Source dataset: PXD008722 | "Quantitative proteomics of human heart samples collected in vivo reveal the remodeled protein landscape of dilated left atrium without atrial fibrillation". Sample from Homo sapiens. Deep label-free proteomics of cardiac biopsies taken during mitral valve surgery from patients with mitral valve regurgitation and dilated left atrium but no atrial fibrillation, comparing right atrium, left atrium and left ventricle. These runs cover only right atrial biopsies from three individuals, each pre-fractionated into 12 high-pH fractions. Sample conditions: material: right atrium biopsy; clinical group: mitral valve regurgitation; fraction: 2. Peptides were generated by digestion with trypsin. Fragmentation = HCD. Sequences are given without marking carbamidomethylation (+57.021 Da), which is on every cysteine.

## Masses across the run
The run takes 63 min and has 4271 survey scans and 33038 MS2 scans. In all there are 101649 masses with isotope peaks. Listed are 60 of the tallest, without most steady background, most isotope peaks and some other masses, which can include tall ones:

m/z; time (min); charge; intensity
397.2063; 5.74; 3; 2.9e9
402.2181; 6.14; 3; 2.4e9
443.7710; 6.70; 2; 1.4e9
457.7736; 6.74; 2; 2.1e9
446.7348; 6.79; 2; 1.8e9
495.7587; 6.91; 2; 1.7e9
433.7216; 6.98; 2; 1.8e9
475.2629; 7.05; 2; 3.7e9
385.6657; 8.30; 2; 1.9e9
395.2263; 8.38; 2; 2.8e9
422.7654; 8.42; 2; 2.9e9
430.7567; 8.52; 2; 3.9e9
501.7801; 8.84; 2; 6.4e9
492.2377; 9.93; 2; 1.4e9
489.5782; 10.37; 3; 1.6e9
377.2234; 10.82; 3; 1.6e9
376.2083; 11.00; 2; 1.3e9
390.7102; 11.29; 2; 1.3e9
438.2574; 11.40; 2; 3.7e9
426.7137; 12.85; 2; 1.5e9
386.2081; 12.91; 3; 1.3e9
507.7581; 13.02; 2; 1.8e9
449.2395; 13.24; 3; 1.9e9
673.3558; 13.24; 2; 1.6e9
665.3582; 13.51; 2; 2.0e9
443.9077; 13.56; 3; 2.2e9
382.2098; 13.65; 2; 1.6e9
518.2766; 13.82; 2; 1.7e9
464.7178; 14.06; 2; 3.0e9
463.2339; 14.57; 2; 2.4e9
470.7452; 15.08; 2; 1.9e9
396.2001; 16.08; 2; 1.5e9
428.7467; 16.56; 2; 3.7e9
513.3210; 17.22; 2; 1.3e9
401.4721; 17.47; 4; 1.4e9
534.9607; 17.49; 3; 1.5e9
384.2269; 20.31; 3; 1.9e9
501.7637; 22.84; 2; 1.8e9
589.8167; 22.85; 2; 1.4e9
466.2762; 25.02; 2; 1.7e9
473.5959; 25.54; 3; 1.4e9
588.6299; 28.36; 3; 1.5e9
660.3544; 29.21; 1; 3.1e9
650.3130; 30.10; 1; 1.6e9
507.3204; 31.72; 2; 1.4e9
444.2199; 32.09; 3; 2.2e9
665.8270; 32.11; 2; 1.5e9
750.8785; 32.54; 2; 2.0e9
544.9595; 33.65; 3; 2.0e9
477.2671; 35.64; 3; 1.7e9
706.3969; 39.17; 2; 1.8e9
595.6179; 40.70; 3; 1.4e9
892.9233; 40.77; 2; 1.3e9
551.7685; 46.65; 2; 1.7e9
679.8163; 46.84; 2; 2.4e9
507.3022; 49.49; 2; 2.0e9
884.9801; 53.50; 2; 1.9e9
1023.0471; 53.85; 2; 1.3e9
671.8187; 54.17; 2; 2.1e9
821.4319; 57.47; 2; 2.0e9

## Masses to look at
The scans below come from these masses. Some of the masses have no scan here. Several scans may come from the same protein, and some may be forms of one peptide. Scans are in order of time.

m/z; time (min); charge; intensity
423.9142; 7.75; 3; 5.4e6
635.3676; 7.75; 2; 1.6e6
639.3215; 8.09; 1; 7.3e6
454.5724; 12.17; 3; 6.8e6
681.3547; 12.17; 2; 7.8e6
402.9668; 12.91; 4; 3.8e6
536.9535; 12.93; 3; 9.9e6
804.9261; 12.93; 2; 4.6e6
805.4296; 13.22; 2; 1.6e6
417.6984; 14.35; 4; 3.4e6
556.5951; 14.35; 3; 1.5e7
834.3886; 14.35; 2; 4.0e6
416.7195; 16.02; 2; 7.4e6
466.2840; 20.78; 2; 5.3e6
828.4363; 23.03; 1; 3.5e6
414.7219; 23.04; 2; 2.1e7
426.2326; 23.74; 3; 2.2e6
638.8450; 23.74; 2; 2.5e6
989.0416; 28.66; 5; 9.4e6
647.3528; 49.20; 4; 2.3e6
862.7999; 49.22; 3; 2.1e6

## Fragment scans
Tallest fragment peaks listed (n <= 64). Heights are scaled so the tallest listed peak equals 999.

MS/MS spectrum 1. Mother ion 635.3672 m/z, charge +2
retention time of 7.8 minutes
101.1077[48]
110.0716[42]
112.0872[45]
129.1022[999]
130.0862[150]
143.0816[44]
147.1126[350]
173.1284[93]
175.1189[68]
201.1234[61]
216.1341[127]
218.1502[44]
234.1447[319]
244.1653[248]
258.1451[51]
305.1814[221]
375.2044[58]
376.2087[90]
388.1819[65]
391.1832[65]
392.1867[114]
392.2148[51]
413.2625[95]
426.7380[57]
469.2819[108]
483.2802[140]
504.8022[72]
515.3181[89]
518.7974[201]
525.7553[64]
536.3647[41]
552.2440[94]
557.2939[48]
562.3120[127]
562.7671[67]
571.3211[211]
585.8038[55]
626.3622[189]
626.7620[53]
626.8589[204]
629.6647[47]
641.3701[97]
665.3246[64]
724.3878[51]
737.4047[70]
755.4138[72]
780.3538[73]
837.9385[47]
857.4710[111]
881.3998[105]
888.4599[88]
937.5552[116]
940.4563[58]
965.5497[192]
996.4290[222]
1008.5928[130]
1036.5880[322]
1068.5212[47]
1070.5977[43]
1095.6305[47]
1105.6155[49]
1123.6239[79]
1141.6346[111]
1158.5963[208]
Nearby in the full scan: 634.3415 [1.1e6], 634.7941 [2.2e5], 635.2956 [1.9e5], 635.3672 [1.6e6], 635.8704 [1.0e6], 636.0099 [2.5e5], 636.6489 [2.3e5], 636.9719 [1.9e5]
Explained peaks:
y_1 +K 147.11
y_2 +S 234.14
y_3 +A 305.18
y_5 +PL 515.32
y_9 857.47
y_11 +GR 1070.60
y_12 +A 1141.63
y_12^2+ 571.32
b_4 413.26
b_8 755.41
b_9^2+ +P 426.74
b_10 +L 965.55
b_10^2+ 483.28
b_11 +A 1036.59
b_11^2+ 518.80
b_12 +S 1123.62
b_12^2+ 562.31
y_1-18 129.10
y_1-17 130.09
y_2-18 216.13
b_8-18 737.40
b_12-18 1105.62
a_1 101.11
a_10 937.56
a_11 1008.59
a_12 1095.63
precursor-18^2+ 626.36
precursor-17^2+ 626.86
immonium R-17 112.09
First choice: KAGRPGTSPLASK (confident)
From: Obscurin (OBSCN, Q5VST9)

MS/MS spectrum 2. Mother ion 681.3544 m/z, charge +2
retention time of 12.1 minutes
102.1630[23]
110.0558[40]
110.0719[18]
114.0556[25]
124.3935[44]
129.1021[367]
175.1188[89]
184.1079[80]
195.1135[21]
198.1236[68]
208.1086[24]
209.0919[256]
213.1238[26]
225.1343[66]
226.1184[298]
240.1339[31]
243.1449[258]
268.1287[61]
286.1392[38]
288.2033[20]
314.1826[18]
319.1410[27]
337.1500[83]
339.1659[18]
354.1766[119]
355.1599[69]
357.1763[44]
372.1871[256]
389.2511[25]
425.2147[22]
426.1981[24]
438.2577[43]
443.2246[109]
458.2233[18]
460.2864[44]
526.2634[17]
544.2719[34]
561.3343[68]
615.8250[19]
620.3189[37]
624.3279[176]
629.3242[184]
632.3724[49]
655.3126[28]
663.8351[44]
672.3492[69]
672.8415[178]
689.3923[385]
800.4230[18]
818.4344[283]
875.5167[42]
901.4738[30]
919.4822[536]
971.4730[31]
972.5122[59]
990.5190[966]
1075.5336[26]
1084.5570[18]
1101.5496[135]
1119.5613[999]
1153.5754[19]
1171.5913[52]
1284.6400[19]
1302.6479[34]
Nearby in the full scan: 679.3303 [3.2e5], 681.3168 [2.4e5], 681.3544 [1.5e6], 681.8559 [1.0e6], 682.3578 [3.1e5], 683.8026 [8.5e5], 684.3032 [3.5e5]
Explained peaks:
y_1 +R 175.12
y_2 +L 288.20
y_3 +T 389.25
y_4 +A 460.29
y_5 +T 561.33
y_6 +A 632.37
y_7 +G 689.39
y_8 +E 818.43
y_9 +T 919.48
y_10 +A 990.52
y_11 +E 1119.56
y_12^2+ +K 624.33
b_2 +NK 243.14
b_3 +E 372.19
b_4 +A 443.22
b_5 +T 544.27
y_8-18 800.42
y_9-18 901.47
y_10-18 972.51
y_11-18 1101.55
y_12-17^2+ 615.83
b_2-18 225.13
b_2-17 226.12
b_3-18 354.18
b_3-17 355.16
b_4-18 425.21
b_4-17 426.20
b_5-18 526.26
precursor-18^2+ 672.35
precursor-17^2+ 672.84
First choice: NKEATEGATATLR (confident)
From: Obscurin (OBSCN, Q5VST9)

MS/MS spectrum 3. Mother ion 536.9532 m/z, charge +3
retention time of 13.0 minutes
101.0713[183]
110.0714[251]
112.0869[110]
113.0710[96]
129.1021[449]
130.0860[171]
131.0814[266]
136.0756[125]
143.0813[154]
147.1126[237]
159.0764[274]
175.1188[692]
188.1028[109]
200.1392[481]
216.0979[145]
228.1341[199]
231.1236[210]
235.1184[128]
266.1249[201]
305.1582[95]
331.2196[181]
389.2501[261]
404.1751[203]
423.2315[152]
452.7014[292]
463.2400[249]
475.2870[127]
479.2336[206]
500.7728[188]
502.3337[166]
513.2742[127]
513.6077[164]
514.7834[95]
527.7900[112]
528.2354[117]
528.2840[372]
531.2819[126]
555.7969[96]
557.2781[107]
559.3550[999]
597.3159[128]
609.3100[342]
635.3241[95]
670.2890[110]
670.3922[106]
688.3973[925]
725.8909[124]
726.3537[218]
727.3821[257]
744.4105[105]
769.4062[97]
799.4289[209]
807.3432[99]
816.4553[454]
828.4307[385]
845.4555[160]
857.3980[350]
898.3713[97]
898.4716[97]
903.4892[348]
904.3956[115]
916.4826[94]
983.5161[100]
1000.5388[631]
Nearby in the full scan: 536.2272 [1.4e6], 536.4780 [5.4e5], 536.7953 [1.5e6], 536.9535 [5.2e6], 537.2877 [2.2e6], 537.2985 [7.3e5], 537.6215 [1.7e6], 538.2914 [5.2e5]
Explained peaks:
y_1 +R 175.12
y_3 +TL 389.25
y_4 +L 502.33
y_5 +G 559.36
y_6 +E 688.40
y_7 +Q 816.46
y_8 +S 903.49
y_9 +P 1000.54
y_9^2+ 500.77
y_13^2+ 725.89
y_14^2+ +S 769.41
y_14^3+ 513.27
b_2 +AS 159.08
b_3 +G 216.10
b_6 +KHQ 609.31
b_6^2+ 305.16
y_6-18 670.39
y_7-17 799.43
y_9-17 983.52
y_10-18^2+ 555.80
b_5-18 463.24
a_2 131.08
a_3 188.10
precursor-17^3+ 531.28
int HQ 266.12
immonium Q 101.07
immonium H 110.07
immonium R-17 112.09
y_14^3+ iso1 513.61
First choice: ASGKHQPSQEGLTLR (confident)
From: Obscurin (OBSCN, Q5VST9)

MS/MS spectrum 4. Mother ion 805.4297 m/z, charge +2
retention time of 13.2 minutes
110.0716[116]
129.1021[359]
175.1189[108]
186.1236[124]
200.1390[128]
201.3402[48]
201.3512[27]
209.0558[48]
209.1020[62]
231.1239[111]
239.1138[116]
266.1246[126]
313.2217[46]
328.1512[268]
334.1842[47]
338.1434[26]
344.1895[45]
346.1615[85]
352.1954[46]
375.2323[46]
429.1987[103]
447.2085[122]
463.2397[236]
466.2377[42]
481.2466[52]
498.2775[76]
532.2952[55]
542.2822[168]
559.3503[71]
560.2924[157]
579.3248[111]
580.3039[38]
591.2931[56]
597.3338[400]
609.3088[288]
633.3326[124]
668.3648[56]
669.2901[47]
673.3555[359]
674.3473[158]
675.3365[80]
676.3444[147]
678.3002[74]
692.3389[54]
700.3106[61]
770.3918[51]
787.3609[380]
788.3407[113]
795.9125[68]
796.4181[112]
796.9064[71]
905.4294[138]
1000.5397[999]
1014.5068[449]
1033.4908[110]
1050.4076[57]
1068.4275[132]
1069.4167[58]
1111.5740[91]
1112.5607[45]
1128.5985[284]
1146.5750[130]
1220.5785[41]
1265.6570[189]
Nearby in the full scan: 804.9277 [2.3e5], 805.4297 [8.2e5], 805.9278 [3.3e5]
Explained peaks:
y_1 +R 175.12
y_5 559.35
y_9 1000.54
y_10 +Q 1128.60
y_11 +H 1265.66
y_11^2+ 633.33
b_4 344.19
b_5 +H 481.25
b_6 +Q 609.31
y_10-17 1111.57
b_5-18 463.24
b_6-18 591.29
precursor-18^2+ 795.91
precursor-17^2+ 796.42
immonium H 110.07
First choice: ASGKHQPSQEGLTLR as its M+1 isotope (fairly confident)
From: Obscurin (OBSCN, Q5VST9)

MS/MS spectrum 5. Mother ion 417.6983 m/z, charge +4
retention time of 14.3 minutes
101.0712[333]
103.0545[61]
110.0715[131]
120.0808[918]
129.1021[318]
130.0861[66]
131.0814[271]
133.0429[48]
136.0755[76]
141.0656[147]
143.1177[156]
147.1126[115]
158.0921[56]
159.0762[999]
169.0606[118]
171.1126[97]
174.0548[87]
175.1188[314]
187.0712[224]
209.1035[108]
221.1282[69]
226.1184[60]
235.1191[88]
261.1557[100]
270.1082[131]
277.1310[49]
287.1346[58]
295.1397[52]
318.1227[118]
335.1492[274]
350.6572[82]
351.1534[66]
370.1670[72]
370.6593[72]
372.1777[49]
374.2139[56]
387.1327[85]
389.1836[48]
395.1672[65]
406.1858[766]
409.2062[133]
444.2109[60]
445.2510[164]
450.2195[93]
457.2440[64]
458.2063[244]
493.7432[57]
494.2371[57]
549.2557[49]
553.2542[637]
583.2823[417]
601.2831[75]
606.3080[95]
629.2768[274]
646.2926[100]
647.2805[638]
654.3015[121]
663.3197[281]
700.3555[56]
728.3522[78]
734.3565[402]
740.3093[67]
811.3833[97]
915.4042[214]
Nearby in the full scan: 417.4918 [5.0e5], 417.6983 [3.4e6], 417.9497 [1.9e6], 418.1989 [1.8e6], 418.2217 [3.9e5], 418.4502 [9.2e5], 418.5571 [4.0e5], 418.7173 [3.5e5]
Explained peaks:
y_1 +R 175.12
y_2 +C 335.15
y_3 +A 406.19
y_4 +F 553.25
y_4^2+ 277.13
y_5 +T 654.30
b_2 +SA 159.08
b_3 +Q 287.13
b_9 915.40
b_9^2+ 458.21
y_1-17 158.09
y_2-17 318.12
b_2-18 141.07
b_3-17 270.11
b_11-18^2+ 549.26
a_2 131.08
int GE-18 169.06
int GE 187.07
int HA 209.10
int QP 226.12
int PH 235.12
int PHH 372.18
int HAGE 395.17
int PHHAGE 629.28
immonium Q 101.07
immonium H 110.07
immonium F 120.08
immonium C(cam) 133.04
First choice: SAQPHHAGEVTFACR (confident)
From: Obscurin (OBSCN, Q5VST9)

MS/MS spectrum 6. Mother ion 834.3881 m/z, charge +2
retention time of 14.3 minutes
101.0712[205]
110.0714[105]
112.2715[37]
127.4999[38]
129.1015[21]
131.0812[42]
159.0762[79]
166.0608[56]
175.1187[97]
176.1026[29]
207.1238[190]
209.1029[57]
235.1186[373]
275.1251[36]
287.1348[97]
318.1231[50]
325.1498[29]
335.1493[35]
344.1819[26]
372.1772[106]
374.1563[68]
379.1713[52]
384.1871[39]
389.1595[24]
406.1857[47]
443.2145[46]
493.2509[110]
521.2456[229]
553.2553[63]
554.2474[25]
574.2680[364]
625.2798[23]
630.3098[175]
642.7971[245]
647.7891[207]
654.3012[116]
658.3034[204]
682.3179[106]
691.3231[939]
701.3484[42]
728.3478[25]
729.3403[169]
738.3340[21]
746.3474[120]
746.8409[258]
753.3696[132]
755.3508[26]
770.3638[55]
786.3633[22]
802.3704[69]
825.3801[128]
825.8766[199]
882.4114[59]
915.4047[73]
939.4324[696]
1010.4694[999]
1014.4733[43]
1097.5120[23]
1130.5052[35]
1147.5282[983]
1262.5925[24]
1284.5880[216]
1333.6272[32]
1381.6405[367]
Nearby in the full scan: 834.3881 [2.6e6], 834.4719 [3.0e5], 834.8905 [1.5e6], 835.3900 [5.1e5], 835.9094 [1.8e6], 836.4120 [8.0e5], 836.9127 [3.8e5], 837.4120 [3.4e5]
Same neutral mass as scan 5, at another charge and at about the same time. Recurring here: scan 5's b_2, b_3, b_9, y_1, y_2, y_3, y_4 and y_5.
Explained peaks:
y_1 +R 175.12
y_2 +C 335.15
y_3 +A 406.19
y_4 +F 553.26
y_5 +T 654.30
y_6 +V 753.37
y_7 +E 882.41
y_8 +G 939.43
y_9 +A 1010.47
y_10 +H 1147.53
y_10^2+ 574.27
y_11 +H 1284.59
y_11^2+ 642.80
y_12 +P 1381.64
y_12^2+ 691.32
y_13^2+ +Q 755.35
b_2 +SA 159.08
b_3 +Q 287.13
b_4 +P 384.19
b_5 +H 521.25
b_6 +H 658.30
b_7 +A 729.34
b_8 +G 786.36
b_9 +E 915.40
b_10 +V 1014.47
b_12 +TF 1262.59
b_13 +A 1333.63
y_2-17 318.12
y_3-17 389.16
y_10-17 1130.51
y_12-18^2+ 682.32
y_13-18^2+ 746.35
y_13-17^2+ 746.84
b_11-18 1097.51
a_2 131.08
a_5 493.25
a_6 630.31
a_7 701.35
precursor-18^2+ 825.38
precursor-17^2+ 825.88
int PH-28 207.12
int HA 209.10
int PH 235.12
int HH 275.13
int PHH 372.18
int PHHA 443.21
immonium Q 101.07
immonium H 110.07
First choice: SAQPHHAGEVTFACR (confident)
From: Obscurin (OBSCN, Q5VST9)

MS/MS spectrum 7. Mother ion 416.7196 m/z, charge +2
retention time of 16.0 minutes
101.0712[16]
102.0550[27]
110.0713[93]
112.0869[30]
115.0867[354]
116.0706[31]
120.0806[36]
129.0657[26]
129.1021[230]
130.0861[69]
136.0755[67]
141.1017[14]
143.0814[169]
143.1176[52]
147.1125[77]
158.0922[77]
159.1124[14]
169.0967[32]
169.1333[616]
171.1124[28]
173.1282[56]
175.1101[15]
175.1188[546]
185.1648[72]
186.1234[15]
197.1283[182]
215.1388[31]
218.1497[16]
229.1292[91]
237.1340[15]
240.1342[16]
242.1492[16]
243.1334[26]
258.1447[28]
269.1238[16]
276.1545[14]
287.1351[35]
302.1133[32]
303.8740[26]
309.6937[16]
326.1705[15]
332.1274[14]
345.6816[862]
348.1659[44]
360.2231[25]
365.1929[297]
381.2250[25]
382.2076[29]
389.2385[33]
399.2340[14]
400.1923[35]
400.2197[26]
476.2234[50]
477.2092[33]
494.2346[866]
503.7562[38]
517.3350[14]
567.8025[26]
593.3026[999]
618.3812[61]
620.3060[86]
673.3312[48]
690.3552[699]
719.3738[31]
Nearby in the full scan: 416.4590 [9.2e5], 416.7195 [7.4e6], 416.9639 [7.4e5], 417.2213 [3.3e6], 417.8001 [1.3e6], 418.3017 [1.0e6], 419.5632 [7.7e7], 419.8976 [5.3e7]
Explained peaks:
y_1 +R 175.12
y_2 +W(+3.99) 365.19
y_3 +E 494.23
y_4 +V 593.30
y_5 +P 690.36
y_5^2+ 345.68
b_2 +AA 143.08
b_3 +P 240.13
y_1-17 158.09
y_2-17 348.17
y_3-18 476.22
y_3-17 477.21
y_5-17 673.33
a_2 115.09
int AP-28 141.10
int AP 169.10
int PV-28 169.13
int PV 197.13
int PVE 326.17
immonium E 102.06
immonium R-17 112.09
First choice: AAPVEW(+3.99)R (fairly confident)
From: Obscurin (OBSCN, Q5VST9)

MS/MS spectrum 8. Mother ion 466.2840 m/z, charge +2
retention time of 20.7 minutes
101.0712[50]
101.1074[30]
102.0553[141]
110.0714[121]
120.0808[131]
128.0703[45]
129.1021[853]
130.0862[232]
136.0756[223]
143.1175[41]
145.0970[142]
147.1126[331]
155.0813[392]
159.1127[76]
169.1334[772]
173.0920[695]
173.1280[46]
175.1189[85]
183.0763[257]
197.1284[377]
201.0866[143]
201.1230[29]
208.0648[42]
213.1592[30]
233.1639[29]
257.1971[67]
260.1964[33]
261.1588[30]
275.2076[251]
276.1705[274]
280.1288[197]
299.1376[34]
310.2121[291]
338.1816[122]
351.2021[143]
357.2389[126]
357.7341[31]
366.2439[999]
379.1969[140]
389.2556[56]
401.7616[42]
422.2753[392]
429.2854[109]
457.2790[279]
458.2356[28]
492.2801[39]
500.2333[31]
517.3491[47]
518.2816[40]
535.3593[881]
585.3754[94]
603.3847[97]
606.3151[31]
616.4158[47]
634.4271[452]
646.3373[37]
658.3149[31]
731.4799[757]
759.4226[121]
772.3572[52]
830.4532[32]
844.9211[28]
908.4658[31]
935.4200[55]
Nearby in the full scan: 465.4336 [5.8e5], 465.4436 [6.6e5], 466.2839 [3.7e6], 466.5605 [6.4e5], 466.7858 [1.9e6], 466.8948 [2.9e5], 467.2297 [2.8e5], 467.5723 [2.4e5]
Explained peaks:
y_1 +K 147.11
y_2 +K 275.21
y_3 +F 422.28
y_4 +L 535.36
y_5 +V 634.43
y_6 +P 731.48
y_6^2+ 366.24
y_7^2+ +A 401.76
b_2 +EA 201.09
y_1-18 129.10
y_1-17 130.09
y_2-18 257.20
y_4-18 517.35
y_6-17^2+ 357.73
b_2-18 183.08
b_3-18 280.13
b_4-18 379.20
b_5-18 492.28
a_1 102.06
a_2 173.09
precursor-18^2+ 457.28
int PV-28 169.13
int PV 197.13
int VL 213.16
int LF-28 233.16
int LF 261.16
int FK 276.17
int PVL 310.21
int LFK 389.26
int PVLFK 585.38
immonium K 101.11
immonium F 120.08
First choice: EAPVLFKK (confident)
From: Obscurin (OBSCN, Q5VST9)

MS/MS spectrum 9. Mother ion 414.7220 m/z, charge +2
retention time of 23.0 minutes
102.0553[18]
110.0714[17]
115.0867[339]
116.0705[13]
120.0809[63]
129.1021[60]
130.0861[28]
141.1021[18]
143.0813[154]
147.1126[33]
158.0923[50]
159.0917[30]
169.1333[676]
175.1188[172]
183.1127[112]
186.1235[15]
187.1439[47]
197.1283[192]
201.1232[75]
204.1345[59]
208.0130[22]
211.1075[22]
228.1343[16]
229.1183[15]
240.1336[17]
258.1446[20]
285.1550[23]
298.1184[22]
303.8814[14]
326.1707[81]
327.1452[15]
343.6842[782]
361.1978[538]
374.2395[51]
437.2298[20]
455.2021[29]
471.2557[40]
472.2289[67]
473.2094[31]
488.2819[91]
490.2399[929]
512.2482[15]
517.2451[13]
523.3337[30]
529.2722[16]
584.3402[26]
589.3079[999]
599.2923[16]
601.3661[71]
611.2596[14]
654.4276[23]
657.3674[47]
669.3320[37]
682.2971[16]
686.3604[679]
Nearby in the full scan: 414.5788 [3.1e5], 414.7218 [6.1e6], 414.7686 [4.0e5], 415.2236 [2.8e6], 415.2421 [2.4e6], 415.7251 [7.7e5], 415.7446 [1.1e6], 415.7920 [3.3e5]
Relative to scan 7, this peptide measures about 4.00 Da lighter. The peaks in common include scan 7's b_2, b_3 and y_1. Shifted by that mass, divided by the ion's charge: that scan's y_2 to 361.20, y_3 to 490.24, y_4 to 589.31, y_5 to 686.36, y_5^2+ to 343.68.
Explained peaks:
y_1 +R 175.12
y_2 +W 361.20
y_3 +E 490.24
y_4 +V 589.31
y_5 +P 686.36
y_5^2+ 343.68
b_2 +AA 143.08
b_3 +P 240.13
y_1-17 158.09
y_3-18 472.23
y_3-17 473.21
y_5-17 669.33
a_2 115.09
int PV-28 169.13
int PV 197.13
int VE-28 201.12
int VE-18 211.11
int VE 229.12
int PVE 326.17
int PVEW 512.25
immonium E 102.06
immonium W 159.09
First choice: AAPVEWR (confident)
From: Obscurin (OBSCN, Q5VST9)

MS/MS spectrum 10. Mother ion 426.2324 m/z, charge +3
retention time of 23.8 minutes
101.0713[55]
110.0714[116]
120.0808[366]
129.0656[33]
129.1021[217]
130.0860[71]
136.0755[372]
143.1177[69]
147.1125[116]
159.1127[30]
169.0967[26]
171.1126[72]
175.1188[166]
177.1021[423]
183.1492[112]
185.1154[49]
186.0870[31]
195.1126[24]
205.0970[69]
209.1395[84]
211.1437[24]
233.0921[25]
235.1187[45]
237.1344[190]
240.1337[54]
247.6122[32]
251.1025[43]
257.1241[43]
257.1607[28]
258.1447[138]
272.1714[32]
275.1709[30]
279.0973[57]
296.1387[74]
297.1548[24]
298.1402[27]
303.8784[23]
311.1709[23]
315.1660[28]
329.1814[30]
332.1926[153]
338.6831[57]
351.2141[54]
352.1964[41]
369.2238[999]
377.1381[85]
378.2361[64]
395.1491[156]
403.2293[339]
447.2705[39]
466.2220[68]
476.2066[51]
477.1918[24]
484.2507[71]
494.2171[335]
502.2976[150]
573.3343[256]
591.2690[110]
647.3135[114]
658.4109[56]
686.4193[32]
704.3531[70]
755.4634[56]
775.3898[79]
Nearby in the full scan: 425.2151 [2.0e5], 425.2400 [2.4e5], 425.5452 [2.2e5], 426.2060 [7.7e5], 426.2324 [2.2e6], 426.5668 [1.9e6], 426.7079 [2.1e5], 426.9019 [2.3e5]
Explained peaks:
y_1 +K 147.11
y_2 +Q 275.17
y_3 +G 332.19
y_4 +A 403.23
y_5 +V 502.30
y_6 +A 573.33
y_7 +I 686.42
b_3 +CPH 395.15
b_4 +V 494.22
b_4^2+ 247.61
b_5 +P 591.27
b_5^2+ 296.14
b_6 +I 704.35
b_7 +A 775.39
y_1-18 129.10
y_1-17 130.09
y_2-18 257.16
y_2-17 258.14
y_3-17 315.17
b_3-18 377.14
b_4-18 476.21
a_4 466.22
int AGQ 257.12
int HVPI 447.27
immonium Q 101.07
immonium H 110.07
First choice: CPHVPIAVAGQK (confident)
From: Obscurin (OBSCN, Q5VST9)

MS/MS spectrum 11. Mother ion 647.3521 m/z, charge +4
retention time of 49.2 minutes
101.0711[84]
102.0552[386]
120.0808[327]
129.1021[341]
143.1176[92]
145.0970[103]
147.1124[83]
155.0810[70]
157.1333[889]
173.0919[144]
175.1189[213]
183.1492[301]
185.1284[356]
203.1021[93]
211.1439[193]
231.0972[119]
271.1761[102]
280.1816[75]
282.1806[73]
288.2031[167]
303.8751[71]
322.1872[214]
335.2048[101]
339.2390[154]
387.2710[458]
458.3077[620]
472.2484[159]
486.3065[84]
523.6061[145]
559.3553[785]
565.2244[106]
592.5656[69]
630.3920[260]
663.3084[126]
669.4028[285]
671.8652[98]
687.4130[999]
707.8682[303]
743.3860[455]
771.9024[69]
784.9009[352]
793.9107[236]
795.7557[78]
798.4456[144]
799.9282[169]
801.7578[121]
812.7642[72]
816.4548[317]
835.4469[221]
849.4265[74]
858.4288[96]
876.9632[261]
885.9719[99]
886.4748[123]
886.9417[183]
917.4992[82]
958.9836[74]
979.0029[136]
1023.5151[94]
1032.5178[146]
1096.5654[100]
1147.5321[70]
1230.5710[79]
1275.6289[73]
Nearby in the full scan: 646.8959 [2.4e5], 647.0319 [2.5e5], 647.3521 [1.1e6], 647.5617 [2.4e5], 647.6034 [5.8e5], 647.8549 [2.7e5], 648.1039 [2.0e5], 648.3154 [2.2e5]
Explained peaks:
y_1 +R 175.12
y_2 +L 288.20
y_3 +V 387.27
y_4 +A 458.31
y_5 +T 559.36
y_5^2+ 280.18
y_6 +A 630.39
y_7 +G 687.41
y_8 +E 816.45
y_9 +T 917.50
y_18^2+ 958.98
y_19^2+ +F 1032.52
y_20^2+ +K 1096.57
b_2 +AL 185.13
b_3 +P 282.18
b_14^2+ 799.93
b_15^2+ +A 835.45
b_16^2+ +T 885.97
b_18^2+ +EG 979.00
y_2-17 271.18
y_7-18 669.40
y_7-18^2+ 335.20
y_8-18 798.45
y_19-18^2+ 1023.52
b_16-18^2+ 876.96
a_2 157.13
int AT-28 145.10
int AT-18 155.08
int AT 173.09
int LP-28 183.15
int TE-28 203.10
int LP 211.14
int TE 231.10
int PIK 339.24
int PIKF 486.31
immonium E 102.06
immonium F 120.08
b_16^2+ iso1 886.47
First choice: ALPIKFTEGLRNEEATEGATAVLR (confident)
From: Obscurin (OBSCN, Q5VST9)

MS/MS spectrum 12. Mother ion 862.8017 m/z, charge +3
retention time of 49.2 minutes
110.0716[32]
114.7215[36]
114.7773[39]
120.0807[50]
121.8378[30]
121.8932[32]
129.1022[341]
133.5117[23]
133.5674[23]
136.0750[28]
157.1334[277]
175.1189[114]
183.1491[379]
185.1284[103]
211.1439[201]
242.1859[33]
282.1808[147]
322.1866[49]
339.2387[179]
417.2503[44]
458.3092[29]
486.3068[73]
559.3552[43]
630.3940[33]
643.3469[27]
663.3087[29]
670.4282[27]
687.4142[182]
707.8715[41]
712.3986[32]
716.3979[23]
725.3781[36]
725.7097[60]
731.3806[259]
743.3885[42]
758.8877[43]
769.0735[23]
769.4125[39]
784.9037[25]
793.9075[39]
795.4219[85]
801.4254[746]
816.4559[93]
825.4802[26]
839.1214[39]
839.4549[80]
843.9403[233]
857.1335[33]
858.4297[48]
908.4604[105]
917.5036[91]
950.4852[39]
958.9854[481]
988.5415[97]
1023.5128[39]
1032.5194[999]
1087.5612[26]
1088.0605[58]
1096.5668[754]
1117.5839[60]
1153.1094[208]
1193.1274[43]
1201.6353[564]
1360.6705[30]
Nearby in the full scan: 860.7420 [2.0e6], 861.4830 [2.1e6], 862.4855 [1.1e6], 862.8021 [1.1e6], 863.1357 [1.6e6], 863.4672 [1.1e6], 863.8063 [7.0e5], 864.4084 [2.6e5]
The same neutral mass as scan 11, at another charge and at about the same time. Shared peaks include scan 11's y_5, y_6, y_7, y_8, y_9, y_18^2+, y_19^2+ and y_20^2+.
Explained peaks:
y_1 +R 175.12
y_4 +AVL 458.31
y_5 +T 559.36
y_6 +A 630.39
y_7 +G 687.41
y_8 +E 816.46
y_9 +T 917.50
y_10 +A 988.54
y_11 +E 1117.58
y_13 +NE 1360.67
y_14^2+ +R 758.89
y_16^2+ +GL 843.94
y_17^2+ +E 908.46
y_18^2+ +T 958.99
y_19^2+ +F 1032.52
y_20^2+ +K 1096.57
y_21^2+ +I 1153.11
y_21^3+ 769.07
y_22^2+ +P 1201.64
y_22^3+ 801.43
y_23^3+ +L 839.12
b_2 +AL 185.13
b_3 +P 282.18
b_6 +IKF 670.43
b_17^2+ 950.49
y_19-18^2+ 1023.51
y_20-18^2+ 1087.56
y_20-17^2+ 1088.06
y_22-17^2+ 1193.13
a_2 157.13
int LP-28 183.15
int LP 211.14
int IK 242.19
int PIK 339.24
int PIKF 486.31
int PIKFTE 716.40
immonium F 120.08
y_21^3+ iso1 769.41
y_23^3+ iso1 839.45
First choice: ALPIKFTEGLRNEEATEGATAVLR (confident)
From: Obscurin (OBSCN, Q5VST9)

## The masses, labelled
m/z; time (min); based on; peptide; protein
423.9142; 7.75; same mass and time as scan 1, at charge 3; KAGRPGTSPLASK; OBSCN
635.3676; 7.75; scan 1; KAGRPGTSPLASK; OBSCN
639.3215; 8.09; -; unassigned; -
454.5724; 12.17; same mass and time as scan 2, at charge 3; NKEATEGATATLR; OBSCN
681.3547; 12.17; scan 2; NKEATEGATATLR; OBSCN
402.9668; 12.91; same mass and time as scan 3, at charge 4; ASGKHQPSQEGLTLR; OBSCN
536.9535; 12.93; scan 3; ASGKHQPSQEGLTLR; OBSCN
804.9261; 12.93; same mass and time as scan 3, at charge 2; ASGKHQPSQEGLTLR; OBSCN
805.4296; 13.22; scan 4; ASGKHQPSQEGLTLR as its M+1 isotope; OBSCN
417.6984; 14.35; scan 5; SAQPHHAGEVTFACR; OBSCN
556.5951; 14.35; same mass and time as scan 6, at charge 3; SAQPHHAGEVTFACR; OBSCN
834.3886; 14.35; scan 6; SAQPHHAGEVTFACR; OBSCN
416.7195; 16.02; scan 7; AAPVEW(+3.99)R; OBSCN
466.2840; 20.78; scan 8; EAPVLFKK; OBSCN
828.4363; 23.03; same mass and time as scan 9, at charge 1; AAPVEWR; OBSCN
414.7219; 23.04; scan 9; AAPVEWR; OBSCN
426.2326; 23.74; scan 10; CPHVPIAVAGQK; OBSCN
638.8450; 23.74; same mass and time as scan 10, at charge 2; CPHVPIAVAGQK; OBSCN
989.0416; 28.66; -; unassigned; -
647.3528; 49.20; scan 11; ALPIKFTEGLRNEEATEGATAVLR; OBSCN
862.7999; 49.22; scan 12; ALPIKFTEGLRNEEATEGATAVLR; OBSCN

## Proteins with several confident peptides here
- Scans 1, 2, 3, 4, 5, 6, 7, 8, 9, 10, 11 and 12: 8 peptides of Obscurin (OBSCN, Q5VST9). These scans cover residues 1985-1992, 2957-2971, 3282-3294, 3300-3306, 3623-3646, 4495-4509, 4822-4834 and 5726-5737 of its 7968 residues.